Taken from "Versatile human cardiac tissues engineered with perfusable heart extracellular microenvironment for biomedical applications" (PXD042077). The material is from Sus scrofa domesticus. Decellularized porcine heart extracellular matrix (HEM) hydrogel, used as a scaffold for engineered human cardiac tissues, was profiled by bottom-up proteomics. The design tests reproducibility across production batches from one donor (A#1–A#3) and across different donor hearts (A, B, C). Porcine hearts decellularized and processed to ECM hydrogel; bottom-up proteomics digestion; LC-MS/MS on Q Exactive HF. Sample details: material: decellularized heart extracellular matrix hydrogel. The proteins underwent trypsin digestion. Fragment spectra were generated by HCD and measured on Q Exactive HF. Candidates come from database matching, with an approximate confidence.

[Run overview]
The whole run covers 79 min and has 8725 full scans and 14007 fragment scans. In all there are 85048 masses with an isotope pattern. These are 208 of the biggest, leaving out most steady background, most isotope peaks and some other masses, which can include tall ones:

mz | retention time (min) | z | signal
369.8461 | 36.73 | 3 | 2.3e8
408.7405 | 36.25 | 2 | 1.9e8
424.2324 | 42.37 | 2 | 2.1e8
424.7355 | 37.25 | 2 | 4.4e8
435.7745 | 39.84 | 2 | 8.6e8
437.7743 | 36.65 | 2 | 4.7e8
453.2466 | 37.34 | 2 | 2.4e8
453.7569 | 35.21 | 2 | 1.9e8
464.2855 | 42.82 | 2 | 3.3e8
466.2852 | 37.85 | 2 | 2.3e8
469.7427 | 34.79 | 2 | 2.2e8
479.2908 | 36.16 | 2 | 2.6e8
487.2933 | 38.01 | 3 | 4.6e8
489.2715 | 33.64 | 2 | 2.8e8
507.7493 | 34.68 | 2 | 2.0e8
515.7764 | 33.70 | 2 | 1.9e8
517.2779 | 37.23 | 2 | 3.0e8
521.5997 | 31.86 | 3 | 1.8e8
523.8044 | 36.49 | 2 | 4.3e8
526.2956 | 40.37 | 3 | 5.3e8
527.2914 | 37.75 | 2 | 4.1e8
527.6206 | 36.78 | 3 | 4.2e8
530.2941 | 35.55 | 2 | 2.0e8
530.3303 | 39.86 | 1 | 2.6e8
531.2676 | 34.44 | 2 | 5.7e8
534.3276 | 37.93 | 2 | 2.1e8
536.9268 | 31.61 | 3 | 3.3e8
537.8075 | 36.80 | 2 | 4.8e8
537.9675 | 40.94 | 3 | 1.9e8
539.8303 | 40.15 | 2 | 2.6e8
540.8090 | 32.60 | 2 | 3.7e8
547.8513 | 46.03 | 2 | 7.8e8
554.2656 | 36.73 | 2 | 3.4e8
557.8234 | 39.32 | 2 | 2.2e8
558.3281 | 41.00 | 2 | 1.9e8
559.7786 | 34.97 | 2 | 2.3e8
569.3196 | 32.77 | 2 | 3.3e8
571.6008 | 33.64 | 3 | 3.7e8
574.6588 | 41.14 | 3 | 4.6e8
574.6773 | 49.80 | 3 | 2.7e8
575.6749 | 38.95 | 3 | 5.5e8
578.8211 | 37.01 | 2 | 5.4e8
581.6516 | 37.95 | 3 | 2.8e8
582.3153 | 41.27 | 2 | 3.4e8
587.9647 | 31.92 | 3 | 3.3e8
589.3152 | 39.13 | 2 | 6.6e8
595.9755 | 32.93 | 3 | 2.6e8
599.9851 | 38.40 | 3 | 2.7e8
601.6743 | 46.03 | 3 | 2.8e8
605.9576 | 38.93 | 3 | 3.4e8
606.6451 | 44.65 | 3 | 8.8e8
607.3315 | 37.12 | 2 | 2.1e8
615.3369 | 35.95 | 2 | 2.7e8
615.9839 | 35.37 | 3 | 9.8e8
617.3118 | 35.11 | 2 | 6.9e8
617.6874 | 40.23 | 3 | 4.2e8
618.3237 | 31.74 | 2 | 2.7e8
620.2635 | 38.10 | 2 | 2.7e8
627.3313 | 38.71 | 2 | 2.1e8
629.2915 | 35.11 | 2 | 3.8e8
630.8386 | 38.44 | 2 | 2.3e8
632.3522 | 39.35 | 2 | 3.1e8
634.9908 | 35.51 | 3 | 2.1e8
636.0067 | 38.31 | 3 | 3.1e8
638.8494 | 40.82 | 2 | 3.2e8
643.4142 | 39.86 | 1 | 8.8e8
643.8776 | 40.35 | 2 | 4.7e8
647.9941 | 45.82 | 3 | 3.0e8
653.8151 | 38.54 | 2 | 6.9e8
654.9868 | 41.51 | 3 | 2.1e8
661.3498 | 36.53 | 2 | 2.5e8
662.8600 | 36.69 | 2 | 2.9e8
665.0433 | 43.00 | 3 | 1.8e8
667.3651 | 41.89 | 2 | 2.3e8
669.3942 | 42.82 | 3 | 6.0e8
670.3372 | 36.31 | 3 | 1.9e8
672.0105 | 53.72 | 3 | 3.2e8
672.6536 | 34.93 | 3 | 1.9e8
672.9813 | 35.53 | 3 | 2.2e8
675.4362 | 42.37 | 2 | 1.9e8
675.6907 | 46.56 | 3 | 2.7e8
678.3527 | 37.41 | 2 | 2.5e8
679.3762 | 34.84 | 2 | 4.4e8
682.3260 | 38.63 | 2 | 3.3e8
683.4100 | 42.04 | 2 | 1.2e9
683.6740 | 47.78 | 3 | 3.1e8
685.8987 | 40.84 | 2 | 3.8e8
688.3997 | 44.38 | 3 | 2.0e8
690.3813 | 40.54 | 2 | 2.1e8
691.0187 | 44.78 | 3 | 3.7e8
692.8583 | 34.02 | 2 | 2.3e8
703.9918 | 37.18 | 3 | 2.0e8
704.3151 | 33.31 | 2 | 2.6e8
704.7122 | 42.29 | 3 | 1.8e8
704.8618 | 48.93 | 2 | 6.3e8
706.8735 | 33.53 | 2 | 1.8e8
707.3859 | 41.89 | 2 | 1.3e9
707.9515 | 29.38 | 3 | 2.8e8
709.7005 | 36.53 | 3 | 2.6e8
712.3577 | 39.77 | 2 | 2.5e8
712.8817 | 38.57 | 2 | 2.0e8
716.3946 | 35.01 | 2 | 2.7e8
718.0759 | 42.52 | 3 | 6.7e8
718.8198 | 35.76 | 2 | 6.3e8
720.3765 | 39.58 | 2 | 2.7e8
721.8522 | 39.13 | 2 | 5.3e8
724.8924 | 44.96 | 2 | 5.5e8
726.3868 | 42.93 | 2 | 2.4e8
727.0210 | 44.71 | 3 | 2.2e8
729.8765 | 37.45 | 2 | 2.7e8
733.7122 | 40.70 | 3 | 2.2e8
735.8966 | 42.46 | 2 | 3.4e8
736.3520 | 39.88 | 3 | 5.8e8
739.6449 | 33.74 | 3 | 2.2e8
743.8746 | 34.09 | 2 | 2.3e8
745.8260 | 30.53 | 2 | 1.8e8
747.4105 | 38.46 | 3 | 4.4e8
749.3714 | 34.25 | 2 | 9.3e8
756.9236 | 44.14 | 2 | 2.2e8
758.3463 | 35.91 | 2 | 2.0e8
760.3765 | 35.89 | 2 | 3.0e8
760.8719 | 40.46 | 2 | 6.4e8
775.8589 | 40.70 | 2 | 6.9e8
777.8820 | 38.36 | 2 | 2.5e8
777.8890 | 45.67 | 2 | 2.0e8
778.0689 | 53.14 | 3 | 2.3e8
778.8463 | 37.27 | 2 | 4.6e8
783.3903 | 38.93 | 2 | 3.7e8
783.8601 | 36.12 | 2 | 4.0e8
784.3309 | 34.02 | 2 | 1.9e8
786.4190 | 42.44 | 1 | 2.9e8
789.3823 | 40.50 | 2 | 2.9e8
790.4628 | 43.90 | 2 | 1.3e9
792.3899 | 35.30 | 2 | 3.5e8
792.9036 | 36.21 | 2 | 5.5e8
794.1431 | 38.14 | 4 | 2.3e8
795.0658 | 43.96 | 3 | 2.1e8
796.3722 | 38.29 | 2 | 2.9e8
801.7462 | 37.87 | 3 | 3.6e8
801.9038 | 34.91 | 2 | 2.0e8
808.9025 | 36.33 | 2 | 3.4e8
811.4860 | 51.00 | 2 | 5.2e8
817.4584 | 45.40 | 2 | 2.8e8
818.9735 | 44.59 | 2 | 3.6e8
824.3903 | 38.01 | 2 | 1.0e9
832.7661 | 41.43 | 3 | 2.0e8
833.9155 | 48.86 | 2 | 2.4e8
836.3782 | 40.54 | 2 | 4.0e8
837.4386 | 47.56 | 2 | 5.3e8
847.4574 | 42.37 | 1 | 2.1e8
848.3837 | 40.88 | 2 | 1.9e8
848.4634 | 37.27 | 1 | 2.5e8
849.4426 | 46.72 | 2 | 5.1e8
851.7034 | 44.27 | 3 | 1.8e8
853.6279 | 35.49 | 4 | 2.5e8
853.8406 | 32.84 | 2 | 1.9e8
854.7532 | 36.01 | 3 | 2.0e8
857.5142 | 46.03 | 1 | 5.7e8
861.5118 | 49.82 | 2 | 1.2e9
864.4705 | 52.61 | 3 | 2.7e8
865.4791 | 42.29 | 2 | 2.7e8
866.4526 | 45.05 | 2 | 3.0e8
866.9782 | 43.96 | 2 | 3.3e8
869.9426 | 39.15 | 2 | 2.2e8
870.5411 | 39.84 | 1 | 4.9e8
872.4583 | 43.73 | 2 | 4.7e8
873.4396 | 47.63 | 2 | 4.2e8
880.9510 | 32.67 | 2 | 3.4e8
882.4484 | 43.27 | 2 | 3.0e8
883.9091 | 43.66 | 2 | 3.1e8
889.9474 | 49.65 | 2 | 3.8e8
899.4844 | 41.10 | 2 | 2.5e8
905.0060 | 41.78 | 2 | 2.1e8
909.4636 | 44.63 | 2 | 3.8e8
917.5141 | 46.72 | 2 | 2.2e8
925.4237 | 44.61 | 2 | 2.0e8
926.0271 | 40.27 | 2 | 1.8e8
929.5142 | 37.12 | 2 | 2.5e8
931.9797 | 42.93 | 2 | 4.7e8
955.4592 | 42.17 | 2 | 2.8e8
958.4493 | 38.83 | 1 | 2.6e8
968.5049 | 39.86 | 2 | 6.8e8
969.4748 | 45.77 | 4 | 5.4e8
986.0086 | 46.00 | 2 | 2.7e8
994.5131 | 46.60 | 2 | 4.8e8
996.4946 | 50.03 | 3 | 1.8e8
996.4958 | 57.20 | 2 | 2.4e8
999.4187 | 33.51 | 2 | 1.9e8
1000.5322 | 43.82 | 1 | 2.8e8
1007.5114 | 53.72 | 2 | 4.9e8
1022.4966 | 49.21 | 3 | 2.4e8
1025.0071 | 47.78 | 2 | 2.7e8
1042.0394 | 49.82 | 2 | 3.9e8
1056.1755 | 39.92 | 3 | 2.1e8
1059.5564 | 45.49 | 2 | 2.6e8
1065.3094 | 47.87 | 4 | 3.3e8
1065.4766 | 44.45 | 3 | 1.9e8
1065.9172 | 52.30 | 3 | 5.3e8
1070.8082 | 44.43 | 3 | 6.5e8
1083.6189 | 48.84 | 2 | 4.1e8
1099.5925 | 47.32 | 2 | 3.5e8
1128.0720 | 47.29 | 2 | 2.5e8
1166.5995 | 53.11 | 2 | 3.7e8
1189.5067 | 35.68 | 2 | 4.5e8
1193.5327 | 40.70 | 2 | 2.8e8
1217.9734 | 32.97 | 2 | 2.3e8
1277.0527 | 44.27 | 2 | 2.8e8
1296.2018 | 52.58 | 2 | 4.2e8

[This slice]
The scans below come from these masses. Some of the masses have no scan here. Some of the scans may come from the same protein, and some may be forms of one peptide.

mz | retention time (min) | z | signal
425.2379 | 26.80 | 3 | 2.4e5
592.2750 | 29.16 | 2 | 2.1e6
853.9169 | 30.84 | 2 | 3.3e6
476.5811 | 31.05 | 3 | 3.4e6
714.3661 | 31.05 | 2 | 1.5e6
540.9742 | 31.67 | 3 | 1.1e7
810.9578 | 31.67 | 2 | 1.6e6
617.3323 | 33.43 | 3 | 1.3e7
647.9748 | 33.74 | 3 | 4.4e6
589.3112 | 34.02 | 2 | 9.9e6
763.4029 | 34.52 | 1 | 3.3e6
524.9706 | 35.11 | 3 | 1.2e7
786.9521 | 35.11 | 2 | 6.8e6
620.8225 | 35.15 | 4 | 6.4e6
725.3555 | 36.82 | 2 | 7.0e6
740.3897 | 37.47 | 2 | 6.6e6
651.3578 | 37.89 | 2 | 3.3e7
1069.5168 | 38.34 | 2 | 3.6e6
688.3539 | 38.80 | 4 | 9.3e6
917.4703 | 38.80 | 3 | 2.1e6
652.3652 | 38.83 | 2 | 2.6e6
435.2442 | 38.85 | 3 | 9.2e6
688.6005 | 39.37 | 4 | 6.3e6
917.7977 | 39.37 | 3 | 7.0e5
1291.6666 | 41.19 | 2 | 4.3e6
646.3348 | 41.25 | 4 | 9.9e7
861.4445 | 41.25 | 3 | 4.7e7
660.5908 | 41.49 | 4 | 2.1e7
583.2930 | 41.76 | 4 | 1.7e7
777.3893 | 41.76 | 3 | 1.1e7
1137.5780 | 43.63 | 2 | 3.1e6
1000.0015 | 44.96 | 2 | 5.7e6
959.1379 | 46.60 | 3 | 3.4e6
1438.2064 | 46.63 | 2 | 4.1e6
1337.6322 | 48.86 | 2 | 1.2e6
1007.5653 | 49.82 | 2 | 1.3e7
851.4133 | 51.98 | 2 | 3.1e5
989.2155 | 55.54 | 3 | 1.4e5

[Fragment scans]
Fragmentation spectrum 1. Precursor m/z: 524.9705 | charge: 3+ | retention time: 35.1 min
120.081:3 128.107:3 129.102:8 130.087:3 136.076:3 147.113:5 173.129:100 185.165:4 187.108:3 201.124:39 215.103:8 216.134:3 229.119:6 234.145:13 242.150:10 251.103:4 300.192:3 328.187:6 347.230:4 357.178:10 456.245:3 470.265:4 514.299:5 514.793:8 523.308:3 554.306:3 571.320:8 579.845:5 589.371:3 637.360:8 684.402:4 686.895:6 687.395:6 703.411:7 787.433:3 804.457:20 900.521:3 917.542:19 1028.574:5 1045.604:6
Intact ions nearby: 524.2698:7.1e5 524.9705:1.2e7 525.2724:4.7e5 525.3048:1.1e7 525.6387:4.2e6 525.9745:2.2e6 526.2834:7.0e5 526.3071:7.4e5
Call: SLVDLQLTNNKISK - 0.99
Fragment annotation:
120.081 3 unknown
128.107 3 unknown
129.102 8 y1-H2O
130.087 3 y1-NH3
136.076 3 unknown
147.113 5 y1
173.129 100 a2
185.165 4 unknown
187.108 3 VD-CO internal
201.124 39 b2
215.103 8 VD internal
216.134 3 y2-H2O
229.119 6 DL internal
234.145 13 y2
242.150 10 LQ internal
251.103 4 unknown
300.192 3 b3
328.187 6 LVD internal
347.230 4 y3
357.178 10 DLQ internal
456.245 3 VDLQ internal
470.265 4 DLQL internal
514.299 5 y9-H2O²⁺
514.793 8 y9-NH3²⁺
523.308 3 y9²⁺
554.306 3 unknown
571.320 8 unknown
579.845 5 y10²⁺
589.371 3 y5
637.360 8 y11²⁺
684.402 4 unknown
686.895 6 y12²⁺
687.395 6 y12²⁺+i
703.411 7 y6
787.433 3 y7-NH3
804.457 20 y7
900.521 3 y8-NH3
917.542 19 y8
1028.574 5 y9-NH3
1045.604 6 y9

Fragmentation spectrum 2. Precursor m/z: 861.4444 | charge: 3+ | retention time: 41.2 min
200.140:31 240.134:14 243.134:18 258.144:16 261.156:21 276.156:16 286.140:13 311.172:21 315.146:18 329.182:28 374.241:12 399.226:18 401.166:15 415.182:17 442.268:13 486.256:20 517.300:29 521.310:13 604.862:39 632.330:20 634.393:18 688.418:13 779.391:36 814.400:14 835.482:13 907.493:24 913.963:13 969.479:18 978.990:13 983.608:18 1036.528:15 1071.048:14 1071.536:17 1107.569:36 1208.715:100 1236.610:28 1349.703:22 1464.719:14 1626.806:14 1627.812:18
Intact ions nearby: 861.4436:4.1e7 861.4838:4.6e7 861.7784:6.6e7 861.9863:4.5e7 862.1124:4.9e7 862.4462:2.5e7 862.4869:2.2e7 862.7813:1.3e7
Call: AKELWQSIYNLEAEKFDLQEK - 0.99
Fragment annotation:
200.140 31 b2
240.134 14 unknown
243.134 18 unknown
258.144 16 y2-H2O
261.156 21 unknown
276.156 16 y2
286.140 13 unknown
311.172 21 b3-H2O
315.146 18 WQ internal
329.182 28 b3
374.241 12 unknown
399.226 18 unknown
401.166 15 unknown
415.182 17 unknown
442.268 13 b4
486.256 20 unknown
517.300 29 y4
521.310 13 unknown
604.862 39 unknown
632.330 20 y5
634.393 18 unknown
688.418 13 unknown
779.391 36 y6
814.400 14 unknown
835.482 13 unknown
907.493 24 y7
913.963 13 y15²⁺
969.479 18 y16-NH3²⁺
978.990 13 unknown
983.608 18 unknown
1036.528 15 y8
1071.048 14 y17²⁺
1071.536 17 unknown
1107.569 36 y9
1208.715 100 unknown
1236.610 28 y10
1349.703 22 y11
1464.719 14 unknown
1626.806 14 y13
1627.812 18 y13+i
Likely interfering peptide: IEDGVPQHLVLFLGGK, charge 2, m/z 861.49; its peaks: b2 243.134, y3 261.156, y4 374.241, b4 415.182, y5 521.310, y6 634.393, y9 983.608, y11 1208.715

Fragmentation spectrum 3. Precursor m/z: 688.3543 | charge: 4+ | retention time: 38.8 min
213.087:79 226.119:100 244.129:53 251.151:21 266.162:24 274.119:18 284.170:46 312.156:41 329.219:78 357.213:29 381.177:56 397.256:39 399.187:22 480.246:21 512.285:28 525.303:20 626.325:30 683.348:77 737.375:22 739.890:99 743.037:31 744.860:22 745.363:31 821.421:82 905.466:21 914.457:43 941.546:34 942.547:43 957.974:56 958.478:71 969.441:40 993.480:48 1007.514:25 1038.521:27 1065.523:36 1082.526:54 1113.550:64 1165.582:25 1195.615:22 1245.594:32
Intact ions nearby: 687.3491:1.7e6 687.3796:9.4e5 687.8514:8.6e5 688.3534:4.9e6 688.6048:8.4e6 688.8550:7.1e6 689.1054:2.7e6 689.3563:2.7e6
Call: VSGLPAPDVSWYLNGRPVQSDDLHK - 0.99
Fragment annotation:
213.087 79 PD internal
226.119 100 b3-H2O
244.129 53 b3
251.151 21 LH internal
266.162 24 y2-H2O
274.119 18 SW internal
284.170 46 y2
312.156 41 PDV internal
329.219 78 a4
357.213 29 b4
381.177 56 PAPD internal
397.256 39 y3
399.187 22 PDVS internal
480.246 21 PAPDV internal
512.285 28 y4
525.303 20 b6
626.325 30 y11²⁺
683.348 77 y12²⁺
737.375 22 unknown
739.890 99 y13²⁺
743.037 31 unknown
744.860 22 unknown
745.363 31 unknown
821.421 82 y14²⁺
905.466 21 b17²⁺
914.457 43 y15²⁺
941.546 34 unknown
942.547 43 unknown
957.974 56 y16²⁺
958.478 71 y16²⁺+i
969.441 40 unknown
993.480 48 unknown
1007.514 25 y17²⁺
1038.521 27 y9
1065.523 36 unknown
1082.526 54 unknown
1113.550 64 y19²⁺
1165.582 25 unknown
1195.615 22 unknown
1245.594 32 unknown

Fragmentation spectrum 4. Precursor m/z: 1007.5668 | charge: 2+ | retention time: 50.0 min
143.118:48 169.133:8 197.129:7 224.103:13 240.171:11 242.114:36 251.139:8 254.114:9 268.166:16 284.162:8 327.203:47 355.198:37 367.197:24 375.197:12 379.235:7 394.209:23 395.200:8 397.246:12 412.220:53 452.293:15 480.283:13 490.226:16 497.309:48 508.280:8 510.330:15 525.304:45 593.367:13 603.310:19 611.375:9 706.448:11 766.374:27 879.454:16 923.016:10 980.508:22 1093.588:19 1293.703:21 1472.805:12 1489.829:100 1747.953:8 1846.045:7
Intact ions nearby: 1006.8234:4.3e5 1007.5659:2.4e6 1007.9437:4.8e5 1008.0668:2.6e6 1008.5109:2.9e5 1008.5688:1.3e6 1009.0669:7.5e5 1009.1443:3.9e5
Call: [+57.0215]-LPSGLPVSLLTLYLDNNK - 0.75
Fragment annotation:
143.118 48 a1
169.133 8 PV-CO internal
197.129 7 PV internal
224.103 13 PSG-H2O internal
240.171 11 a2
242.114 36 PSG internal
251.139 8 unknown
254.114 9 unknown
268.166 16 b2
284.162 8 PVS internal
327.203 47 a3
355.198 37 b3
367.197 24 unknown
375.197 12 y3
379.235 7 unknown
394.209 23 b4-H2O
395.200 8 unknown
397.246 12 LPVS internal
412.220 53 b4
452.293 15 unknown
480.283 13 unknown
490.226 16 y4
497.309 48 a5
508.280 8 unknown
510.330 15 PVSLL internal
525.304 45 b5
593.367 13 unknown
603.310 19 y5
611.375 9 PVSLLT internal
706.448 11 unknown
766.374 27 y6
879.454 16 y7
923.016 10 unknown
980.508 22 y8
1093.588 19 y9
1293.703 21 y11
1472.805 12 y13-NH3
1489.829 100 y13
1747.953 8 unknown
1846.045 7 unknown

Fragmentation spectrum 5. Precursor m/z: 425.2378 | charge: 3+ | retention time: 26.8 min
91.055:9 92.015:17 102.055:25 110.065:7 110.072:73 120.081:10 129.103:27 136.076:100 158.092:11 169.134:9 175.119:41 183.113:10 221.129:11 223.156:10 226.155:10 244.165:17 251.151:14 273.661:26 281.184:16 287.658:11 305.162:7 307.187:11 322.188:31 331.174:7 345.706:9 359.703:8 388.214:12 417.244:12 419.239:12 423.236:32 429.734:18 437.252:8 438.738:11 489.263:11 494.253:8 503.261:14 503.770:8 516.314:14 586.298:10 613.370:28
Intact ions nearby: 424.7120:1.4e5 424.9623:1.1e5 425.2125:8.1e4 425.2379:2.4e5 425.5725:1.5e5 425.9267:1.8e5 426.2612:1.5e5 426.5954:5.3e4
Call: HLVSHSPVLER - 0.99
Fragment annotation:
91.055 9 unknown
92.015 17 unknown
102.055 25 immonium E
110.065 7 unknown
110.072 73 immonium H
120.081 10 unknown
129.103 27 unknown
136.076 100 unknown
158.092 11 y1-NH3
169.134 9 unknown
175.119 41 y1
183.113 10 unknown
221.129 11 unknown
223.156 10 a2
226.155 10 unknown
244.165 17 unknown
251.151 14 b2
273.661 26 unknown
281.184 16 unknown
287.658 11 b5²⁺
305.162 7 unknown
307.187 11 y5²⁺
322.188 31 unknown
331.174 7 b6²⁺
345.706 9 unknown
359.703 8 unknown
388.214 12 unknown
417.244 12 y3
419.239 12 y7²⁺
423.236 32 unknown
429.734 18 unknown
437.252 8 b4
438.738 11 unknown
489.263 11 unknown
494.253 8 unknown
503.261 14 unknown
503.770 8 y9-NH3²⁺
516.314 14 y4
586.298 10 unknown
613.370 28 y5

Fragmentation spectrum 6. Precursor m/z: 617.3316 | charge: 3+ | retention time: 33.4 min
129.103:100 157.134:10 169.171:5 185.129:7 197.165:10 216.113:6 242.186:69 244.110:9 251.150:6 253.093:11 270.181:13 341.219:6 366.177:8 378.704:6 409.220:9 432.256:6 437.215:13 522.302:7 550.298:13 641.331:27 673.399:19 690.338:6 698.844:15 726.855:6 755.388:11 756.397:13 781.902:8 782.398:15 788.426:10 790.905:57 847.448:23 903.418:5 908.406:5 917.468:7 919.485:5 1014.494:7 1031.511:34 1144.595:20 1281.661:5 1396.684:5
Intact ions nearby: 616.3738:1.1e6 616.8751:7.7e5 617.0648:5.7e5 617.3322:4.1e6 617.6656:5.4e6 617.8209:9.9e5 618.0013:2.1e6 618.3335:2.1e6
Call: [+57.0215]-VLAIDHLNEDQLREK - 0.80
Fragment annotation:
129.103 100 a1
157.134 10 LA-CO internal
169.171 5 unknown
185.129 7 LA internal
197.165 10 unknown
216.113 6 unknown
242.186 69 a2
244.110 9 unknown
251.150 6 HL internal
253.093 11 DH internal
270.181 13 b2
341.219 6 b3
366.177 8 IDH internal
378.704 6 unknown
409.220 9 unknown
432.256 6 y3
437.215 13 AIDH internal
522.302 7 unknown
550.298 13 unknown
641.331 27 y10²⁺
673.399 19 y5
690.338 6 y11-NH3²⁺
698.844 15 y11²⁺
726.855 6 unknown
755.388 11 y12²⁺
756.397 13 unknown
781.902 8 y13-H2O²⁺
782.398 15 y13-NH3²⁺
788.426 10 y6
790.905 57 y13²⁺
847.448 23 y14²⁺
903.418 5 unknown
908.406 5 unknown
917.468 7 y7
919.485 5 unknown
1014.494 7 y8-NH3
1031.511 34 y8
1144.595 20 y9
1281.661 5 y10
1396.684 5 y11

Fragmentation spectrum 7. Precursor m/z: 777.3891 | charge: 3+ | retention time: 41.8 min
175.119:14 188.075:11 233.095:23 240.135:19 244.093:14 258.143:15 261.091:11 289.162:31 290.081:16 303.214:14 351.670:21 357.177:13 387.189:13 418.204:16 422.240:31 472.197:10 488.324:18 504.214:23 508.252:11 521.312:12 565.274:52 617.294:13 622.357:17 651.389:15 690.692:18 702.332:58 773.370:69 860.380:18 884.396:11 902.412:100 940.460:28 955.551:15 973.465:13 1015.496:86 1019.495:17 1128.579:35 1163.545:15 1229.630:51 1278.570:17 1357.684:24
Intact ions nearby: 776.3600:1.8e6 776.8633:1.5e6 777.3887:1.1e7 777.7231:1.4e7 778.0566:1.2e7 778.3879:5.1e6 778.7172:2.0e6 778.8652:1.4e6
Call: MEKDLNELQTLIEAHFENR - 0.99
Fragment annotation:
175.119 14 y1
188.075 11 unknown
233.095 23 a2
240.135 19 EK-H2O internal
244.093 14 NE internal
258.143 15 EK internal
261.091 11 b2
289.162 31 y2
290.081 16 unknown
303.214 14 unknown
351.670 21 y5²⁺
357.177 13 LNE internal
387.189 13 y6²⁺
418.204 16 y3
422.240 31 unknown
472.197 10 unknown
488.324 18 unknown
504.214 23 b4
508.252 11 y8²⁺
521.312 12 unknown
565.274 52 y4
617.294 13 b5
622.357 17 unknown
651.389 15 unknown
690.692 18 y17³⁺
702.332 58 y5
773.370 69 y6
860.380 18 b7
884.396 11 y7-H2O
902.412 100 y7
940.460 28 unknown
955.551 15 unknown
973.465 13 b8
1015.496 86 y8
1019.495 17 unknown
1128.579 35 y9
1163.545 15 unknown
1229.630 51 y10
1278.570 17 unknown
1357.684 24 y11

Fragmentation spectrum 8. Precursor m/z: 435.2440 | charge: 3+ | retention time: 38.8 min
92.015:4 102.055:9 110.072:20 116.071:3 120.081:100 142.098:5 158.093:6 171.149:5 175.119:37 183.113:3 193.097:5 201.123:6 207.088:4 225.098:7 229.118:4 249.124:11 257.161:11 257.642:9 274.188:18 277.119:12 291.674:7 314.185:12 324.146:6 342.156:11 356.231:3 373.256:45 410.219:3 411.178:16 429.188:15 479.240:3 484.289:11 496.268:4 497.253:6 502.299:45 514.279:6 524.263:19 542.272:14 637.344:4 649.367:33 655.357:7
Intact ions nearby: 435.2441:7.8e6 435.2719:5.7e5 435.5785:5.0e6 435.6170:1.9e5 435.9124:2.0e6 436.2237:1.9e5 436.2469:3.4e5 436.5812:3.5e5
Call: GFHSLIFEVVR - 0.99
Fragment annotation:
92.015 4 unknown
102.055 9 immonium E
110.072 20 immonium H
116.071 3 unknown
120.081 100 immonium F
142.098 5 unknown
158.093 6 y1-NH3
171.149 5 unknown
175.119 37 y1
183.113 3 SL-H2O internal
193.097 5 unknown
201.123 6 SL internal
207.088 4 HS-H2O internal
225.098 7 HS internal
229.118 4 EV internal
249.124 11 FE-CO internal
257.161 11 y2-NH3
257.642 9 unknown
274.188 18 y2
277.119 12 FE internal
291.674 7 unknown
314.185 12 unknown
324.146 6 b3-H2O
342.156 11 b3
356.231 3 y3-NH3
373.256 45 y3
410.219 3 unknown
411.178 16 b4-H2O
429.188 15 b4
479.240 3 unknown
484.289 11 y4-H2O
496.268 4 unknown
497.253 6 unknown
502.299 45 y4
514.279 6 a5
524.263 19 b5-H2O
542.272 14 b5
637.344 4 b6-H2O
649.367 33 y5
655.357 7 b6

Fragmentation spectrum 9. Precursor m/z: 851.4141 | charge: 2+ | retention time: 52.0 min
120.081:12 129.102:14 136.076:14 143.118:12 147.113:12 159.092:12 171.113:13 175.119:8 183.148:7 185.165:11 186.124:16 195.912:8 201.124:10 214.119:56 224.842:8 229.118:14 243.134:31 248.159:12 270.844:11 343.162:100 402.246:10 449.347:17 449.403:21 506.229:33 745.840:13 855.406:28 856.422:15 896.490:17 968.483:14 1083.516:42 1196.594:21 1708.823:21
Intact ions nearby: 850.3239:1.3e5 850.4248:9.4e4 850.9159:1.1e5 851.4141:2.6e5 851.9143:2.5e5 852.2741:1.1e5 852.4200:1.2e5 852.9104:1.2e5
Call: [+43.0058]-GLEYLDLSFNQMTK - 0.85
Fragment annotation:
120.081 12 immonium F
129.102 14 y1-H2O
136.076 14 immonium Y
143.118 12 unknown
147.113 12 y1
159.092 12 unknown
171.113 13 unknown
175.119 8 unknown
183.148 7 unknown
185.165 11 unknown
186.124 16 a2
195.912 8 unknown
201.124 10 LS internal
214.119 56 b2
224.842 8 unknown
229.118 14 LD internal
243.134 31 LE internal
248.159 12 y2
270.844 11 unknown
343.162 100 b3
402.246 10 unknown
449.347 17 unknown
449.403 21 unknown
506.229 33 b4
745.840 13 unknown
855.406 28 y7
856.422 15 unknown
896.490 17 unknown
968.483 14 y8
1083.516 42 y9
1196.594 21 y10
1708.823 21 unknown

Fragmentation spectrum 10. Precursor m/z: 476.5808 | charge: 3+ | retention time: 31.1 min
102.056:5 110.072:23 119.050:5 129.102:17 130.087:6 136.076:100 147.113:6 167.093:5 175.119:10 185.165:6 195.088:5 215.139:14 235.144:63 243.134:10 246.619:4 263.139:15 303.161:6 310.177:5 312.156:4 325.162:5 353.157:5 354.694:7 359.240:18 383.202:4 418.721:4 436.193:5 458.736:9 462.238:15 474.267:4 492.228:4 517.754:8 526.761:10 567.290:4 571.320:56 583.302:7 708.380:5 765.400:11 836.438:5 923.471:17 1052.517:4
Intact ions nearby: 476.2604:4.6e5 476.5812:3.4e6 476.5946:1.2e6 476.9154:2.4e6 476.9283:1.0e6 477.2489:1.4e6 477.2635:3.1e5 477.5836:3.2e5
Call: YVIESAGHPDLAR - 0.99
Fragment annotation:
102.056 5 immonium E
110.072 23 immonium H
119.050 5 unknown
129.102 17 unknown
130.087 6 unknown
136.076 100 immonium Y
147.113 6 unknown
167.093 5 GH-CO internal
175.119 10 y1
185.165 6 unknown
195.088 5 GH internal
215.139 14 IE-CO internal
235.144 63 a2
243.134 10 IE internal
246.619 4 unknown
263.139 15 b2
303.161 6 unknown
310.177 5 unknown
312.156 4 unknown
325.162 5 unknown
353.157 5 SAGH internal
354.694 7 y6²⁺
359.240 18 y3
383.202 4 y7²⁺
418.721 4 y8²⁺
436.193 5 unknown
458.736 9 unknown
462.238 15 y9²⁺
474.267 4 y4
492.228 4 unknown
517.754 8 y10-H2O²⁺
526.761 10 y10²⁺
567.290 4 unknown
571.320 56 y5
583.302 7 y11²⁺
708.380 5 y6
765.400 11 y7
836.438 5 y8
923.471 17 y9
1052.517 4 y10

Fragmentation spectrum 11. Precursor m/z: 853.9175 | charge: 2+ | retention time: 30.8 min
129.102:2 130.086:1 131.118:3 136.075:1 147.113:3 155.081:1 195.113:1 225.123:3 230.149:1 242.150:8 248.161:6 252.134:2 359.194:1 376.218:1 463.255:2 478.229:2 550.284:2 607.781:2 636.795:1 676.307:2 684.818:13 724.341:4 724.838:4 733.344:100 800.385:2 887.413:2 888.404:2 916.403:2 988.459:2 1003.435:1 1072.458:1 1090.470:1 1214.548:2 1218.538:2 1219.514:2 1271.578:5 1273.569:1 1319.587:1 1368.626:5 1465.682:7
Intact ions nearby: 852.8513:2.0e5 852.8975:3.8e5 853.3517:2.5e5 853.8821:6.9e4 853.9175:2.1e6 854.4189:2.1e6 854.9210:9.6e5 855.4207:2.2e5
Call: LQPPGPETSSYSSQTK - 0.99
Fragment annotation:
129.102 2 y1-H2O
130.086 1 y1-NH3
131.118 3 unknown
136.075 1 immonium Y
147.113 3 y1
155.081 1 PG internal
195.113 1 PP internal
225.123 3 b2-NH3
230.149 1 y2-H2O
242.150 8 b2
248.161 6 y2
252.134 2 PPG internal
359.194 1 y3-NH3
376.218 1 y3
463.255 2 y4
478.229 2 PPGPE internal
550.284 2 y5
607.781 2 y11²⁺
636.795 1 unknown
676.307 2 y13-NH3²⁺
684.818 13 y13²⁺
724.341 4 y14-H2O²⁺
724.838 4 y14-NH3²⁺
733.344 100 y14²⁺
800.385 2 y7
887.413 2 y8
888.404 2 unknown
916.403 2 unknown
988.459 2 y9
1003.435 1 unknown
1072.458 1 unknown
1090.470 1 unknown
1214.548 2 y11
1218.538 2 unknown
1219.514 2 unknown
1271.578 5 y12
1273.569 1 unknown
1319.587 1 unknown
1368.626 5 y13
1465.682 7 y14

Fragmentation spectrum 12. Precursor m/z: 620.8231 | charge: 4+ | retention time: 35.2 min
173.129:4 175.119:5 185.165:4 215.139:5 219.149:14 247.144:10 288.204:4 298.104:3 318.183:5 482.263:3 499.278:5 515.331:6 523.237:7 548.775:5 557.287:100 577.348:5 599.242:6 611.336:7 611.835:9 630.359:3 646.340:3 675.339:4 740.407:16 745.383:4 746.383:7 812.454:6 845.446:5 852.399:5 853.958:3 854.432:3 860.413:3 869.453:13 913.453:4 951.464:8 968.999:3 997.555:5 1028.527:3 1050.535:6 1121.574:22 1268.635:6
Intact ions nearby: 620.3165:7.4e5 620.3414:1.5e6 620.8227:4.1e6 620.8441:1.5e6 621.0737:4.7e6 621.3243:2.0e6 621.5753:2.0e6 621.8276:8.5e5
Call: LEGLTDEINFLRQLYEEEIR - 0.50
Fragment annotation:
173.129 4 unknown
175.119 5 y1
185.165 4 unknown
215.139 5 a2
219.149 14 unknown
247.144 10 unknown
288.204 4 y2
298.104 3 unknown
318.183 5 unknown
482.263 3 unknown
499.278 5 y11³⁺
515.331 6 unknown
523.237 7 unknown
548.775 5 unknown
557.287 100 unknown
577.348 5 unknown
599.242 6 unknown
611.336 7 unknown
611.835 9 unknown
630.359 3 unknown
646.340 3 unknown
675.339 4 y5
740.407 16 unknown
745.383 4 unknown
746.383 7 unknown
812.454 6 unknown
845.446 5 unknown
852.399 5 unknown
853.958 3 unknown
854.432 3 unknown
860.413 3 unknown
869.453 13 unknown
913.453 4 unknown
951.464 8 y7
968.999 3 unknown
997.555 5 unknown
1028.527 3 unknown
1050.535 6 unknown
1121.574 22 unknown
1268.635 6 unknown

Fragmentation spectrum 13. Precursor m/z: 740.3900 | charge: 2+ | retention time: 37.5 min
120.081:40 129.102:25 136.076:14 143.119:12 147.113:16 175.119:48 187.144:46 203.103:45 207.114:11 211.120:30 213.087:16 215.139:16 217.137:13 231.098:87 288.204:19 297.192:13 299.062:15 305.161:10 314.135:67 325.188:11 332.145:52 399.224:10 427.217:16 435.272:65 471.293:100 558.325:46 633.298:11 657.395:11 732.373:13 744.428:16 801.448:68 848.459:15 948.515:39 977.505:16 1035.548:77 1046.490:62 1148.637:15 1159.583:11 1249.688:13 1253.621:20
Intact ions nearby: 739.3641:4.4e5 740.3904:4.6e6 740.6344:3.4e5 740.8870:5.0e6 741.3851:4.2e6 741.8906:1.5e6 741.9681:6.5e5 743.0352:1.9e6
Call: TETISFGSVSPGGIK - 0.99
Fragment annotation:
120.081 40 immonium F
129.102 25 y1-H2O
136.076 14 unknown
143.119 12 unknown
147.113 16 y1
175.119 48 unknown
187.144 46 TI-CO internal
203.103 45 a2
207.114 11 unknown
211.120 30 unknown
213.087 16 b2-H2O
215.139 16 TI internal
217.137 13 unknown
231.098 87 b2
288.204 19 unknown
297.192 13 unknown
299.062 15 unknown
305.161 10 unknown
314.135 67 b3-H2O
325.188 11 PGGI internal
332.145 52 b3
399.224 10 unknown
427.217 16 b4-H2O
435.272 65 unknown
471.293 100 y5
558.325 46 y6
633.298 11 unknown
657.395 11 y7
732.373 13 unknown
744.428 16 y8
801.448 68 y9
848.459 15 unknown
948.515 39 y10
977.505 16 unknown
1035.548 77 y11
1046.490 62 unknown
1148.637 15 y12
1159.583 11 unknown
1249.688 13 y13
1253.621 20 unknown

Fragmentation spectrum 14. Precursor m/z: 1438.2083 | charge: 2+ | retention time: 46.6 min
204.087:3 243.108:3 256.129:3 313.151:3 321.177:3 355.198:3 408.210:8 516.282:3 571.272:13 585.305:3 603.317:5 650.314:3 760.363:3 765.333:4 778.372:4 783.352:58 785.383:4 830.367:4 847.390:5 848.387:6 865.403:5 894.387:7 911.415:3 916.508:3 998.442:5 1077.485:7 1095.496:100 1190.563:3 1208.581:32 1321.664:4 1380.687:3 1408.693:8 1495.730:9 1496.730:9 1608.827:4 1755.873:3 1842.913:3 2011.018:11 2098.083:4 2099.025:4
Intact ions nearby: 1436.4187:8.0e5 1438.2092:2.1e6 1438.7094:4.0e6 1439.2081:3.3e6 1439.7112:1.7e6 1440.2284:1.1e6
Call: VTATYNQSPASFLSSILPSQPDYSSSK - 0.99
Fragment annotation:
204.087 3 unknown
243.108 3 NQ internal
256.129 3 SPA internal
313.151 3 QSP internal
321.177 3 y3
355.198 3 b4-H2O
408.210 8 y4
516.282 3 PASFL internal
571.272 13 y5
585.305 3 unknown
603.317 5 PASFLS internal
650.314 3 b6
760.363 3 b7-H2O
765.333 4 unknown
778.372 4 b7
783.352 58 y7
785.383 4 unknown
830.367 4 unknown
847.390 5 b8-H2O
848.387 6 b8-NH3
865.403 5 b8
894.387 7 y8-NH3
911.415 3 y8
916.508 3 unknown
998.442 5 y9
1077.485 7 y10-H2O
1095.496 100 y10
1190.563 3 y11-H2O
1208.581 32 y11
1321.664 4 y12
1380.687 3 b13
1408.693 8 y13
1495.730 9 y14
1496.730 9 y14+i
1608.827 4 y15
1755.873 3 y16
1842.913 3 y17
2011.018 11 y19
2098.083 4 unknown
2099.025 4 unknown

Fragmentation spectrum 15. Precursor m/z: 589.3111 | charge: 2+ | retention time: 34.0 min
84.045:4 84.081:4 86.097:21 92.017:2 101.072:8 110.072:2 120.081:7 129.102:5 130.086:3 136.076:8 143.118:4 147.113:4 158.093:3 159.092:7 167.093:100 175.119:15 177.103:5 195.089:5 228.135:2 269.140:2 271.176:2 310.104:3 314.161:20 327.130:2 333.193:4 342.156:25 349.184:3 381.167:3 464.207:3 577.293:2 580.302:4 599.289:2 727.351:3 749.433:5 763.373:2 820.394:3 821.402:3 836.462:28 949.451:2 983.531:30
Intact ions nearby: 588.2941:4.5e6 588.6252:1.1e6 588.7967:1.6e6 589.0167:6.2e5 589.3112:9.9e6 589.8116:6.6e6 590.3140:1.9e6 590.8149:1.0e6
Call: H[+57.0215]FSGLQYLR - 0.50; [+57.0215]-HFSGLQYLR - 0.35
Positional isomers that this scan does not fully resolve.
Fragment annotation, assuming the first:
84.045 4 immonium Q-NH3
84.081 4 unknown
86.097 21 immonium L/I
92.017 2 unknown
101.072 8 immonium Q
110.072 2 immonium H
120.081 7 immonium F
129.102 5 unknown
130.086 3 unknown
136.076 8 immonium Y
143.118 4 unknown
147.113 4 unknown
158.093 3 y1-NH3
159.092 7 unknown
167.093 100 a1
175.119 15 y1
177.103 5 unknown
195.089 5 unknown
228.135 2 unknown
269.140 2 unknown
271.176 2 y2-NH3
310.104 3 unknown
314.161 20 a2
327.130 2 unknown
333.193 4 unknown
342.156 25 b2
349.184 3 unknown
381.167 3 unknown
464.207 3 unknown
577.293 2 unknown
580.302 4 p-H2O²⁺
599.289 2 b5
727.351 3 b6
749.433 5 y6
763.373 2 unknown
820.394 3 unknown
821.402 3 unknown
836.462 28 y7
949.451 2 unknown
983.531 30 y8

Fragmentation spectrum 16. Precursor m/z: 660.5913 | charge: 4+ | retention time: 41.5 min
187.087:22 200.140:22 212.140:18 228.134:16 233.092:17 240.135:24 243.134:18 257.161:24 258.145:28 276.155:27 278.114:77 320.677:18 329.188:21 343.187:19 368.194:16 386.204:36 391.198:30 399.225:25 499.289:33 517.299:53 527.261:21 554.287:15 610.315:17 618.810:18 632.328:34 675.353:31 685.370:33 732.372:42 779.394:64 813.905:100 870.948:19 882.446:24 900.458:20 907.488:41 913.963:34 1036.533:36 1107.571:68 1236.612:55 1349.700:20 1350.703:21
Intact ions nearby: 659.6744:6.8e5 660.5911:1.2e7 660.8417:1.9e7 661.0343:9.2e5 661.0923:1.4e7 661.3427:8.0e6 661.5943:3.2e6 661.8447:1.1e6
Call: [+57.0215]-AKELWQSIYNLEAEKFDLQEK - 0.40; AK[+57.0215]ELWQSIYNLEAEKFDLQEK - 0.20
Positional isomers that this scan does not fully resolve.
Fragment annotation, assuming the first:
187.087 22 unknown
200.140 22 NL-CO internal
212.140 18 unknown
228.134 16 NL internal
233.092 17 unknown
240.135 24 b2-NH3
243.134 18 EL internal
257.161 24 b2
258.145 28 y2-H2O
276.155 27 y2
278.114 77 YN internal
320.677 18 unknown
329.188 21 unknown
343.187 19 b5²⁺
368.194 16 b3-H2O
386.204 36 b3
391.198 30 IYN internal
399.225 25 unknown
499.289 33 b4
517.299 53 y4
527.261 21 unknown
554.287 15 y9²⁺
610.315 17 unknown
618.810 18 y10²⁺
632.328 34 y5
675.353 31 y11²⁺
685.370 33 b5
732.372 42 y12²⁺
779.394 64 y6
813.905 100 y13²⁺
870.948 19 unknown
882.446 24 b7-H2O
900.458 20 b7
907.488 41 y7
913.963 34 y15²⁺
1036.533 36 y8
1107.571 68 y9
1236.612 55 y10
1349.700 20 y11
1350.703 21 y11+i

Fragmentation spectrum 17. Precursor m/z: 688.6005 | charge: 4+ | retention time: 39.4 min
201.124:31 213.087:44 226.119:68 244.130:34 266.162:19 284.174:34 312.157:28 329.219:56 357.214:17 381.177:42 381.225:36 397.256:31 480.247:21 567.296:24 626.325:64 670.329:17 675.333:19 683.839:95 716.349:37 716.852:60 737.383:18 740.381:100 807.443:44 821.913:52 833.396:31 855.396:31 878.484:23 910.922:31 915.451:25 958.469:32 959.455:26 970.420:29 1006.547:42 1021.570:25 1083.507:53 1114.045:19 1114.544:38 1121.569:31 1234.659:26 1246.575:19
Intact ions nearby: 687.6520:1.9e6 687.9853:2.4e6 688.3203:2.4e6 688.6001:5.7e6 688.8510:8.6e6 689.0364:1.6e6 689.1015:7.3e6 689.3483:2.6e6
Compared with scan 3, this peptide measures about 0.98 Da heavier. The peaks in common include that scan's b3, b4, y2, y3 and y11²⁺. Shifted by that mass, divided by the ion's charge: scan 3's y12²⁺ to 683.839, y13²⁺ to 740.381, y14²⁺ to 821.913, y16²⁺ to 958.469, y19²⁺ to 1114.045.
Call: VSGLPAPDVSWYLN[+0.9840]GRPVQSDDLHK - 0.90
Fragment annotation:
201.124 31 unknown
213.087 44 unknown
226.119 68 b3-H2O
244.130 34 b3
266.162 19 y2-H2O
284.174 34 y2
312.157 28 PDV internal
329.219 56 a4
357.214 17 b4
381.177 42 PAPD internal
381.225 36 unknown
397.256 31 y3
480.247 21 PAPDV internal
567.296 24 unknown
626.325 64 y11²⁺
670.329 17 unknown
675.333 19 y12-NH3²⁺
683.839 95 y12²⁺
716.349 37 unknown
716.852 60 unknown
737.383 18 b8
740.381 100 y13²⁺
807.443 44 unknown
821.913 52 y14²⁺
833.396 31 unknown
855.396 31 unknown
878.484 23 unknown
910.922 31 unknown
915.451 25 unknown
958.469 32 y16²⁺
959.455 26 unknown
970.420 29 unknown
1006.547 42 unknown
1021.570 25 unknown
1083.507 53 unknown
1114.045 19 y19²⁺
1114.544 38 y19²⁺+i
1121.569 31 unknown
1234.659 26 unknown
1246.575 19 unknown

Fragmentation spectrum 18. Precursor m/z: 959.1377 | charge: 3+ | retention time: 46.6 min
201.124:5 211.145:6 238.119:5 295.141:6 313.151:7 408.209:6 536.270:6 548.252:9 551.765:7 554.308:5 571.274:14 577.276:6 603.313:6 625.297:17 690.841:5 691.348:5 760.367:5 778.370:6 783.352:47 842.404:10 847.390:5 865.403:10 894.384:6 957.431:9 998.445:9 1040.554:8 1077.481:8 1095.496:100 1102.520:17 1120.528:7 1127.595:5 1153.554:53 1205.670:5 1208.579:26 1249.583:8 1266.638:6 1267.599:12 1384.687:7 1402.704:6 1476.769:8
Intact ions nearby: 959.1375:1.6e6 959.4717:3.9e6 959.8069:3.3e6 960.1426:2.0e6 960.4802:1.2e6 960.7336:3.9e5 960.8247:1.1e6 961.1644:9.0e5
Same neutral mass as scan 14, at another charge and at about the same time. The peaks in common include scan 14's b7, b8, y4, y5, y7, y9, y10 and y11.
Call: VTATYNQSPASFLSSILPSQPDYSSSK - 0.90
Fragment annotation:
201.124 5 b2
211.145 6 LP internal
238.119 5 unknown
295.141 6 QSP-H2O internal
313.151 7 QSP internal
408.209 6 y4
536.270 6 b5
548.252 9 y10²⁺
551.765 7 unknown
554.308 5 unknown
571.274 14 y5
577.276 6 unknown
603.313 6 PASFLS internal
625.297 17 unknown
690.841 5 unknown
691.348 5 unknown
760.367 5 b7-H2O
778.370 6 b7
783.352 47 y7
842.404 10 unknown
847.390 5 b8-H2O
865.403 10 b8
894.384 6 y8-NH3
957.431 9 unknown
998.445 9 y9
1040.554 8 unknown
1077.481 8 y10-H2O
1095.496 100 y10
1102.520 17 b11-H2O
1120.528 7 b11
1127.595 5 unknown
1153.554 53 unknown
1205.670 5 unknown
1208.579 26 y11
1249.583 8 b12-H2O
1266.638 6 unknown
1267.599 12 b12
1384.687 7 unknown
1402.704 6 unknown
1476.769 8 unknown

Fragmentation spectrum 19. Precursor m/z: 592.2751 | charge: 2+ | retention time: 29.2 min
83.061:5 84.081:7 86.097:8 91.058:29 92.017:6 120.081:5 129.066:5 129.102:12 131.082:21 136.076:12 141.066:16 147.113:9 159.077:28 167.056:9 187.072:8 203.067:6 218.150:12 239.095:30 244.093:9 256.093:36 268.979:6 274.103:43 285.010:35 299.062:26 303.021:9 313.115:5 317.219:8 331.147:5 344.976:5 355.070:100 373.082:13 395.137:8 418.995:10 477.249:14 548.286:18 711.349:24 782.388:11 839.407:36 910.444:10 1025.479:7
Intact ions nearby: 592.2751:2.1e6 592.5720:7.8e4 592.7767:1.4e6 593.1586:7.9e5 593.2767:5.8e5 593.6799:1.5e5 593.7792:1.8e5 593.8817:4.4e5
Call: ASDAGAYAC[+57.0215]VAK - 0.99
Fragment annotation:
83.061 5 unknown
84.081 7 immonium K-NH3
86.097 8 unknown
91.058 29 unknown
92.017 6 unknown
120.081 5 unknown
129.066 5 AG internal
129.102 12 y1-H2O
131.082 21 a2
136.076 12 immonium Y
141.066 16 b2-H2O
147.113 9 y1
159.077 28 b2
167.056 9 unknown
187.072 8 DA internal
203.067 6 SD internal
218.150 12 y2
239.095 30 unknown
244.093 9 DAG internal
256.093 36 b3-H2O
268.979 6 unknown
274.103 43 b3
285.010 35 unknown
299.062 26 unknown
303.021 9 unknown
313.115 5 unknown
317.219 8 y3
331.147 5 unknown
344.976 5 unknown
355.070 100 unknown
373.082 13 unknown
395.137 8 YAC[+57.0215] internal
418.995 10 unknown
477.249 14 y4
548.286 18 y5
711.349 24 y6
782.388 11 y7
839.407 36 y8
910.444 10 y9
1025.479 7 y10

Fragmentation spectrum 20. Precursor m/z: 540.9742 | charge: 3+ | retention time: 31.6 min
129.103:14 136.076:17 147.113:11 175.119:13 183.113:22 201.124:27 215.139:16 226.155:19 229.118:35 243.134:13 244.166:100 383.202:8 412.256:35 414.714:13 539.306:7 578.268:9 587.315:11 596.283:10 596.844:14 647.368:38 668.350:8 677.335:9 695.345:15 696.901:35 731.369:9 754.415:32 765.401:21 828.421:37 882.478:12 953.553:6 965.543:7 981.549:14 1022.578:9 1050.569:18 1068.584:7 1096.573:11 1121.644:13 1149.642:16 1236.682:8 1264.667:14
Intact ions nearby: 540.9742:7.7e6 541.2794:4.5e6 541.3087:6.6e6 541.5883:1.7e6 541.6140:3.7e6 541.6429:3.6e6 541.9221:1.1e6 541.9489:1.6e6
Call: LDVTARPNQTLPAPK - 0.99
Fragment annotation:
129.103 14 y1-H2O
136.076 17 unknown
147.113 11 y1
175.119 13 unknown
183.113 22 unknown
201.124 27 a2
215.139 16 TL internal
226.155 19 y2-H2O
229.118 35 b2
243.134 13 unknown
244.166 100 y2
383.202 8 unknown
412.256 35 y4
414.714 13 unknown
539.306 7 unknown
578.268 9 unknown
587.315 11 unknown
596.283 10 unknown
596.844 14 y11²⁺
647.368 38 y12²⁺
668.350 8 unknown
677.335 9 unknown
695.345 15 unknown
696.901 35 y13²⁺
731.369 9 unknown
754.415 32 y14²⁺
765.401 21 unknown
828.421 37 unknown
882.478 12 unknown
953.553 6 unknown
965.543 7 y9
981.549 14 unknown
1022.578 9 unknown
1050.569 18 unknown
1068.584 7 a10
1096.573 11 b10
1121.644 13 y10
1149.642 16 unknown
1236.682 8 unknown
1264.667 14 unknown

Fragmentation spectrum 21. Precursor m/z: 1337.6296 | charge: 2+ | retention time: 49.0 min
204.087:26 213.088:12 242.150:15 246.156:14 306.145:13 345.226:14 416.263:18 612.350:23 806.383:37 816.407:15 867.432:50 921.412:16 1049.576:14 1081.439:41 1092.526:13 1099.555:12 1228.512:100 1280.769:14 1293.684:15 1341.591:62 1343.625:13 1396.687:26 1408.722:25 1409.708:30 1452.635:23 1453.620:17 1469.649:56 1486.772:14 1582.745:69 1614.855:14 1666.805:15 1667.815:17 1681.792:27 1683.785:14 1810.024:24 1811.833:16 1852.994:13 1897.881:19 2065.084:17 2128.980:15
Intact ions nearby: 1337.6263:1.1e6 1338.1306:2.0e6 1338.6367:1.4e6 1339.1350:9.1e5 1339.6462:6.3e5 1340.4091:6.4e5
Call: LQTGFTESEVLQIFC[+57.0215]DTC[+57.0215]EAVAR - 0.99
Fragment annotation:
204.087 26 unknown
213.088 12 unknown
242.150 15 b2
246.156 14 y2
306.145 13 TGF internal
345.226 14 y3
416.263 18 y4
612.350 23 unknown
806.383 37 y7
816.407 15 unknown
867.432 50 unknown
921.412 16 y8
1049.576 14 unknown
1081.439 41 y9
1092.526 13 b10
1099.555 12 unknown
1228.512 100 y10
1280.769 14 unknown
1293.684 15 unknown
1341.591 62 y11
1343.625 13 unknown
1396.687 26 unknown
1408.722 25 unknown
1409.708 30 unknown
1452.635 23 y12-NH3
1453.620 17 unknown
1469.649 56 y12
1486.772 14 unknown
1582.745 69 y13
1614.855 14 unknown
1666.805 15 unknown
1667.815 17 unknown
1681.792 27 y14
1683.785 14 unknown
1810.024 24 unknown
1811.833 16 unknown
1852.994 13 unknown
1897.881 19 y16
2065.084 17 unknown
2128.980 15 unknown

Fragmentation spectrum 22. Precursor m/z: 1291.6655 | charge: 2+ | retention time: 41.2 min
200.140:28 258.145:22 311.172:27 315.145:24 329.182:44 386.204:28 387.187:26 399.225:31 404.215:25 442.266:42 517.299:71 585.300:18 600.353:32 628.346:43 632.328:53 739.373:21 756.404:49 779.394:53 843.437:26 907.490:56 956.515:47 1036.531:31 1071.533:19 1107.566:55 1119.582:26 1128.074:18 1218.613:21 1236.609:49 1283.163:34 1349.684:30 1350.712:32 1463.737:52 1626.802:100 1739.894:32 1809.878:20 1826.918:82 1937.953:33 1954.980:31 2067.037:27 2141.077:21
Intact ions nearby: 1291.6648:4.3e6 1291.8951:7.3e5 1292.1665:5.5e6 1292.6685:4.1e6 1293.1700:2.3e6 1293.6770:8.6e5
Same neutral mass as scan 2, at another charge and at about the same time. Shared peaks include scan 2's y5, y6, y7, y8, y9, y10, y11 and y13.
Call: AKELWQSIYNLEAEKFDLQEK - 0.99
Fragment annotation:
200.140 28 b2
258.145 22 y2-H2O
311.172 27 b3-H2O
315.145 24 WQ internal
329.182 44 b3
386.204 28 y3-H2O
387.187 26 y3-NH3
399.225 31 unknown
404.215 25 y3
442.266 42 b4
517.299 71 y4
585.300 18 unknown
600.353 32 a5
628.346 43 b5
632.328 53 y5
739.373 21 b6-NH3
756.404 49 b6
779.394 53 y6
843.437 26 b7
907.490 56 y7
956.515 47 b8
1036.531 31 y8
1071.533 19 unknown
1107.566 55 y9
1119.582 26 b9
1128.074 18 unknown
1218.613 21 b20²⁺
1236.609 49 y10
1283.163 34 unknown
1349.684 30 y11
1350.712 32 unknown
1463.737 52 y12
1626.802 100 y13
1739.894 32 y14
1809.878 20 y15-NH3
1826.918 82 y15
1937.953 33 y16-NH3
1954.980 31 y16
2067.037 27 unknown
2141.077 21 y17

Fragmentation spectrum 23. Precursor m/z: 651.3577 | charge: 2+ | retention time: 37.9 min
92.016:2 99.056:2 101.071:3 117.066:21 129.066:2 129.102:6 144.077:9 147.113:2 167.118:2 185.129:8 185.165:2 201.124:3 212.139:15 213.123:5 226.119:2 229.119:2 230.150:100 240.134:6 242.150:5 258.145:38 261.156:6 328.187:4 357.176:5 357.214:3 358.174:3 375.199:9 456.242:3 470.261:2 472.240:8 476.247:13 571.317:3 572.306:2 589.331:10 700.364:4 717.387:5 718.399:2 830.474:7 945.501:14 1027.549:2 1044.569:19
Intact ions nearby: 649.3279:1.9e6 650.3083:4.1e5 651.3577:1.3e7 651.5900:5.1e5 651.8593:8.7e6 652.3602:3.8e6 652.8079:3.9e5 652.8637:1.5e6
Call: [+57.0215]-SLVDLQLTNNK - 0.65
Fragment annotation:
92.016 2 unknown
99.056 2 unknown
101.071 3 immonium Q
117.066 21 a1
129.066 2 unknown
129.102 6 y1-H2O
144.077 9 unknown
147.113 2 y1
167.118 2 unknown
185.129 8 unknown
185.165 2 unknown
201.124 3 DL-CO internal
212.139 15 unknown
213.123 5 unknown
226.119 2 unknown
229.119 2 DL internal
230.150 100 a2
240.134 6 b2-H2O
242.150 5 LQ internal
258.145 38 b2
261.156 6 y2
328.187 4 LVD internal
357.176 5 DLQ internal
357.214 3 b3
358.174 3 y3-NH3
375.199 9 y3
456.242 3 unknown
470.261 2 DLQL internal
472.240 8 b4
476.247 13 y4
571.317 3 y5-H2O
572.306 2 y5-NH3
589.331 10 y5
700.364 4 y6-NH3
717.387 5 y6
718.399 2 unknown
830.474 7 y7
945.501 14 y8
1027.549 2 y9-NH3
1044.569 19 y9

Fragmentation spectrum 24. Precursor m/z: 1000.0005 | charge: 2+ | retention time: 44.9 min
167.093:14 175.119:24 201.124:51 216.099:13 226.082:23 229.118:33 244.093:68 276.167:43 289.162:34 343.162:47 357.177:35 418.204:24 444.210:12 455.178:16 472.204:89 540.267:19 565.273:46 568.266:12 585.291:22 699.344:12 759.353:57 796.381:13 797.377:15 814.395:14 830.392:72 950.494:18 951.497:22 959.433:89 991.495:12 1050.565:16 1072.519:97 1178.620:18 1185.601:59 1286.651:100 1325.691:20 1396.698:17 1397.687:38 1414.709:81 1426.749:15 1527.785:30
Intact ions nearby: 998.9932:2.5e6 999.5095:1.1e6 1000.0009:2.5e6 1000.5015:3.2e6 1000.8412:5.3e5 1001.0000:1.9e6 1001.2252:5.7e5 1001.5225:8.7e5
Against scan 7, this peptide measures about 331.16 Da lighter. The peaks in common include scan 7's y1, y2, y3 and y4.
Call: DLNELQTLIEAH[+57.0215]FENR - 0.90
Fragment annotation:
167.093 14 unknown
175.119 24 y1
201.124 51 a2
216.099 13 NE-CO internal
226.082 23 NE-H2O internal
229.118 33 b2
244.093 68 NE internal
276.167 43 unknown
289.162 34 y2
343.162 47 b3
357.177 35 LNE internal
418.204 24 y3
444.210 12 a4
455.178 16 b4-NH3
472.204 89 b4
540.267 19 unknown
565.273 46 y4
568.266 12 b5-NH3
585.291 22 b5
699.344 12 y11-NH3²⁺
759.353 57 y5
796.381 13 b7-H2O
797.377 15 unknown
814.395 14 b7
830.392 72 y6
950.494 18 unknown
951.497 22 unknown
959.433 89 y7
991.495 12 p-NH3²⁺
1050.565 16 unknown
1072.519 97 y8
1178.620 18 unknown
1185.601 59 y9
1286.651 100 y10
1325.691 20 unknown
1396.698 17 y11-H2O
1397.687 38 y11-NH3
1414.709 81 y11
1426.749 15 unknown
1527.785 30 y12

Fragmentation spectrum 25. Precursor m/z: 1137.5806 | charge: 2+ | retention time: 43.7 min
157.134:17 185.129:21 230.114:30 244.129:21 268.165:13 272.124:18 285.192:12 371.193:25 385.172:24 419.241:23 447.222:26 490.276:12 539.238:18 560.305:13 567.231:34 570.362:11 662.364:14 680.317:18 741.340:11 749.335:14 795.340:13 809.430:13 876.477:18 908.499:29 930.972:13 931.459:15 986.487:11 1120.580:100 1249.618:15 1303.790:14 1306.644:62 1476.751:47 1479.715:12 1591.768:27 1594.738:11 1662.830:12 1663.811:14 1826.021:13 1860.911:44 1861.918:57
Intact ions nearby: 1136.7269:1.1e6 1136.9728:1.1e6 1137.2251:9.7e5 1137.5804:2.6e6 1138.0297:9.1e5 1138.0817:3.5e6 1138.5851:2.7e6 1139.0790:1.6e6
Call: ALTQPTADGLGEPDVFATAPFR - 0.99
Fragment annotation:
157.134 17 a2
185.129 21 b2
230.114 30 TQ internal
244.129 21 ATA internal
268.165 13 b3-H2O
272.124 18 unknown
285.192 12 unknown
371.193 25 unknown
385.172 24 PTAD internal
419.241 23 y3
447.222 26 unknown
490.276 12 y4
539.238 18 unknown
560.305 13 unknown
567.231 34 unknown
570.362 11 unknown
662.364 14 y6
680.317 18 unknown
741.340 11 unknown
749.335 14 unknown
795.340 13 unknown
809.430 13 y7
876.477 18 unknown
908.499 29 y8
930.972 13 y18²⁺
931.459 15 unknown
986.487 11 y19-NH3²⁺
1120.580 100 y10
1249.618 15 y11
1303.790 14 unknown
1306.644 62 y12
1476.751 47 y14
1479.715 12 unknown
1591.768 27 y15
1594.738 11 unknown
1662.830 12 y16
1663.811 14 unknown
1826.021 13 unknown
1860.911 44 y18
1861.918 57 y18+i

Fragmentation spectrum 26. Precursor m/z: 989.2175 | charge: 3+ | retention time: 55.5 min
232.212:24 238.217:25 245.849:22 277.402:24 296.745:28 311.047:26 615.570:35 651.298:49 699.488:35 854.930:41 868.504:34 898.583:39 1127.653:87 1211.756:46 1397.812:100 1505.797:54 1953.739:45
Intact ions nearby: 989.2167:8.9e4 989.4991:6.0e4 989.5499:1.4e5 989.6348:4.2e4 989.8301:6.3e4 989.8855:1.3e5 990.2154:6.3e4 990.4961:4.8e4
Call: GTGPSEALATLLQETVGELEAAQALVLKR - 0.60
Fragment annotation:
232.212 24 unknown
238.217 25 unknown
245.849 22 unknown
277.402 24 unknown
296.745 28 unknown
311.047 26 unknown
615.570 35 unknown
651.298 49 unknown
699.488 35 y6
854.930 41 unknown
868.504 34 unknown
898.583 39 y8
1127.653 87 unknown
1211.756 46 y11
1397.812 100 y13
1505.797 54 unknown
1953.739 45 unknown

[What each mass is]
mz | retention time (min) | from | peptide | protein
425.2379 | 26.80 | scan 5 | HLVSHSPVLER | Synaptopodin (A0A8D1PNB7)
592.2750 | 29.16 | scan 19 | ASDAGAYAC[+57.0215]VAK | MYOT
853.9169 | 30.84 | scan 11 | LQPPGPETSSYSSQTK | MYOT
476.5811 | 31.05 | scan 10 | YVIESAGHPDLAR | Synaptopodin (A0A8D1PNB7)
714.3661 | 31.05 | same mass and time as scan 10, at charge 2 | YVIESAGHPDLAR | Synaptopodin (A0A8D1PNB7)
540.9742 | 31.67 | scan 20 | LDVTARPNQTLPAPK | MYOT
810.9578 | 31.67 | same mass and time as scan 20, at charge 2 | LDVTARPNQTLPAPK | MYOT
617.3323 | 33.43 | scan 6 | [+57.0215]-VLAIDHLNEDQLREK (uncertain) | Tnnt2, if the peptide is right
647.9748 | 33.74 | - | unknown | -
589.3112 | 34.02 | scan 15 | H[+57.0215]FSGLQYLR (site uncertain) | LUM
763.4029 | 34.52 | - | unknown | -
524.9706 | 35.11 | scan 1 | SLVDLQLTNNKISK | LUM
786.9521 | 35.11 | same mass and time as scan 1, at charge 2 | SLVDLQLTNNKISK | LUM
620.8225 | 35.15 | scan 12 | LEGLTDEINFLRQLYEEEIR (only a guess) | -
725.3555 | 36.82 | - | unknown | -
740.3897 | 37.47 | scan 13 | TETISFGSVSPGGIK | EPB41L3
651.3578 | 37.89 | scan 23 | [+57.0215]-SLVDLQLTNNK (uncertain) | LUM, if the peptide is right
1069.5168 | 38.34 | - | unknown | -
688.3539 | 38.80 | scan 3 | VSGLPAPDVSWYLNGRPVQSDDLHK | MYOT
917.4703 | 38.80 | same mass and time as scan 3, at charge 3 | VSGLPAPDVSWYLNGRPVQSDDLHK | MYOT
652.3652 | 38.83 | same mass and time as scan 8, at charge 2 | GFHSLIFEVVR | MYOT
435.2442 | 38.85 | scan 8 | GFHSLIFEVVR | MYOT
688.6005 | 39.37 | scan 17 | VSGLPAPDVSWYLN[+0.9840]GRPVQSDDLHK | MYOT
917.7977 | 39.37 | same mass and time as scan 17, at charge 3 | VSGLPAPDVSWYLN[+0.9840]GRPVQSDDLHK | MYOT
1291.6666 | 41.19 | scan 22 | AKELWQSIYNLEAEKFDLQEK | Tnnt2
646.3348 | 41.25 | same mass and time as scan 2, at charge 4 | AKELWQSIYNLEAEKFDLQEK | Tnnt2
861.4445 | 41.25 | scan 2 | AKELWQSIYNLEAEKFDLQEK | Tnnt2
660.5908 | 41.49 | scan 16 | [+57.0215]-AKELWQSIYNLEAEKFDLQEK (only a guess) | Tnnt2, if the peptide is right
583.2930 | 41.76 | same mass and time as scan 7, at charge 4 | MEKDLNELQTLIEAHFENR | Tnnt2
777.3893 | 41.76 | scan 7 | MEKDLNELQTLIEAHFENR | Tnnt2
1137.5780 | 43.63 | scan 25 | ALTQPTADGLGEPDVFATAPFR | AP2-associated protein kinase 1 (A0A8D0S723)
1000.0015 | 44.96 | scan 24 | DLNELQTLIEAH[+57.0215]FENR | Tnnt2
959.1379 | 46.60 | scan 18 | VTATYNQSPASFLSSILPSQPDYSSSK | MYOT
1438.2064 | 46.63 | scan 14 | VTATYNQSPASFLSSILPSQPDYSSSK | MYOT
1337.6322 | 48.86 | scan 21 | LQTGFTESEVLQIFC[+57.0215]DTC[+57.0215]EAVAR | AP2-associated protein kinase 1 (A0A8D0S723)
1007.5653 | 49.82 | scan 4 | [+57.0215]-LPSGLPVSLLTLYLDNNK (uncertain) | LUM, if the peptide is right
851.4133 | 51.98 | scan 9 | [+43.0058]-GLEYLDLSFNQMTK | LUM
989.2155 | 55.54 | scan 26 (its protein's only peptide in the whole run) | GTGPSEALATLLQETVGELEAAQALVLKR (uncertain) | STAT6, if the peptide is right (rests on one peptide)

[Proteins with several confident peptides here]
- Scans 1, 9 and 15: 3 peptides of Lumican (LUM, A0A8D1H059). These scans cover residues 150-163, 197-210 and 239-247 of its 350 residues. Scans 4 and 23 may belong here too.
- Scans 2, 7, 22 and 24: 3 peptides of Troponin T, cardiac muscle (Tnnt2, H8WGD3). These scans cover residues 105-123 and 242-262 of its 297 residues. Scans 6 and 16 may belong here too.
- Scans 3, 8, 11, 14, 17, 18, 19 and 20: 6 peptides of Myotilin (MYOT, A0A8D1LJR6). These scans cover residues 158-173, 222-248, 411-435, 442-464 and 576-590 of its 636 residues.
- Scans 5 and 10: 2 peptides of Synaptopodin (A0A8D1PNB7). These scans cover residues 652-662 and 860-872 of its 1246 residues.
- Scans 21 and 25: 2 peptides of AP2-associated protein kinase 1 (A0A8D0S723). These scans cover residues 142-164 and 1070-1091 of its 1317 residues.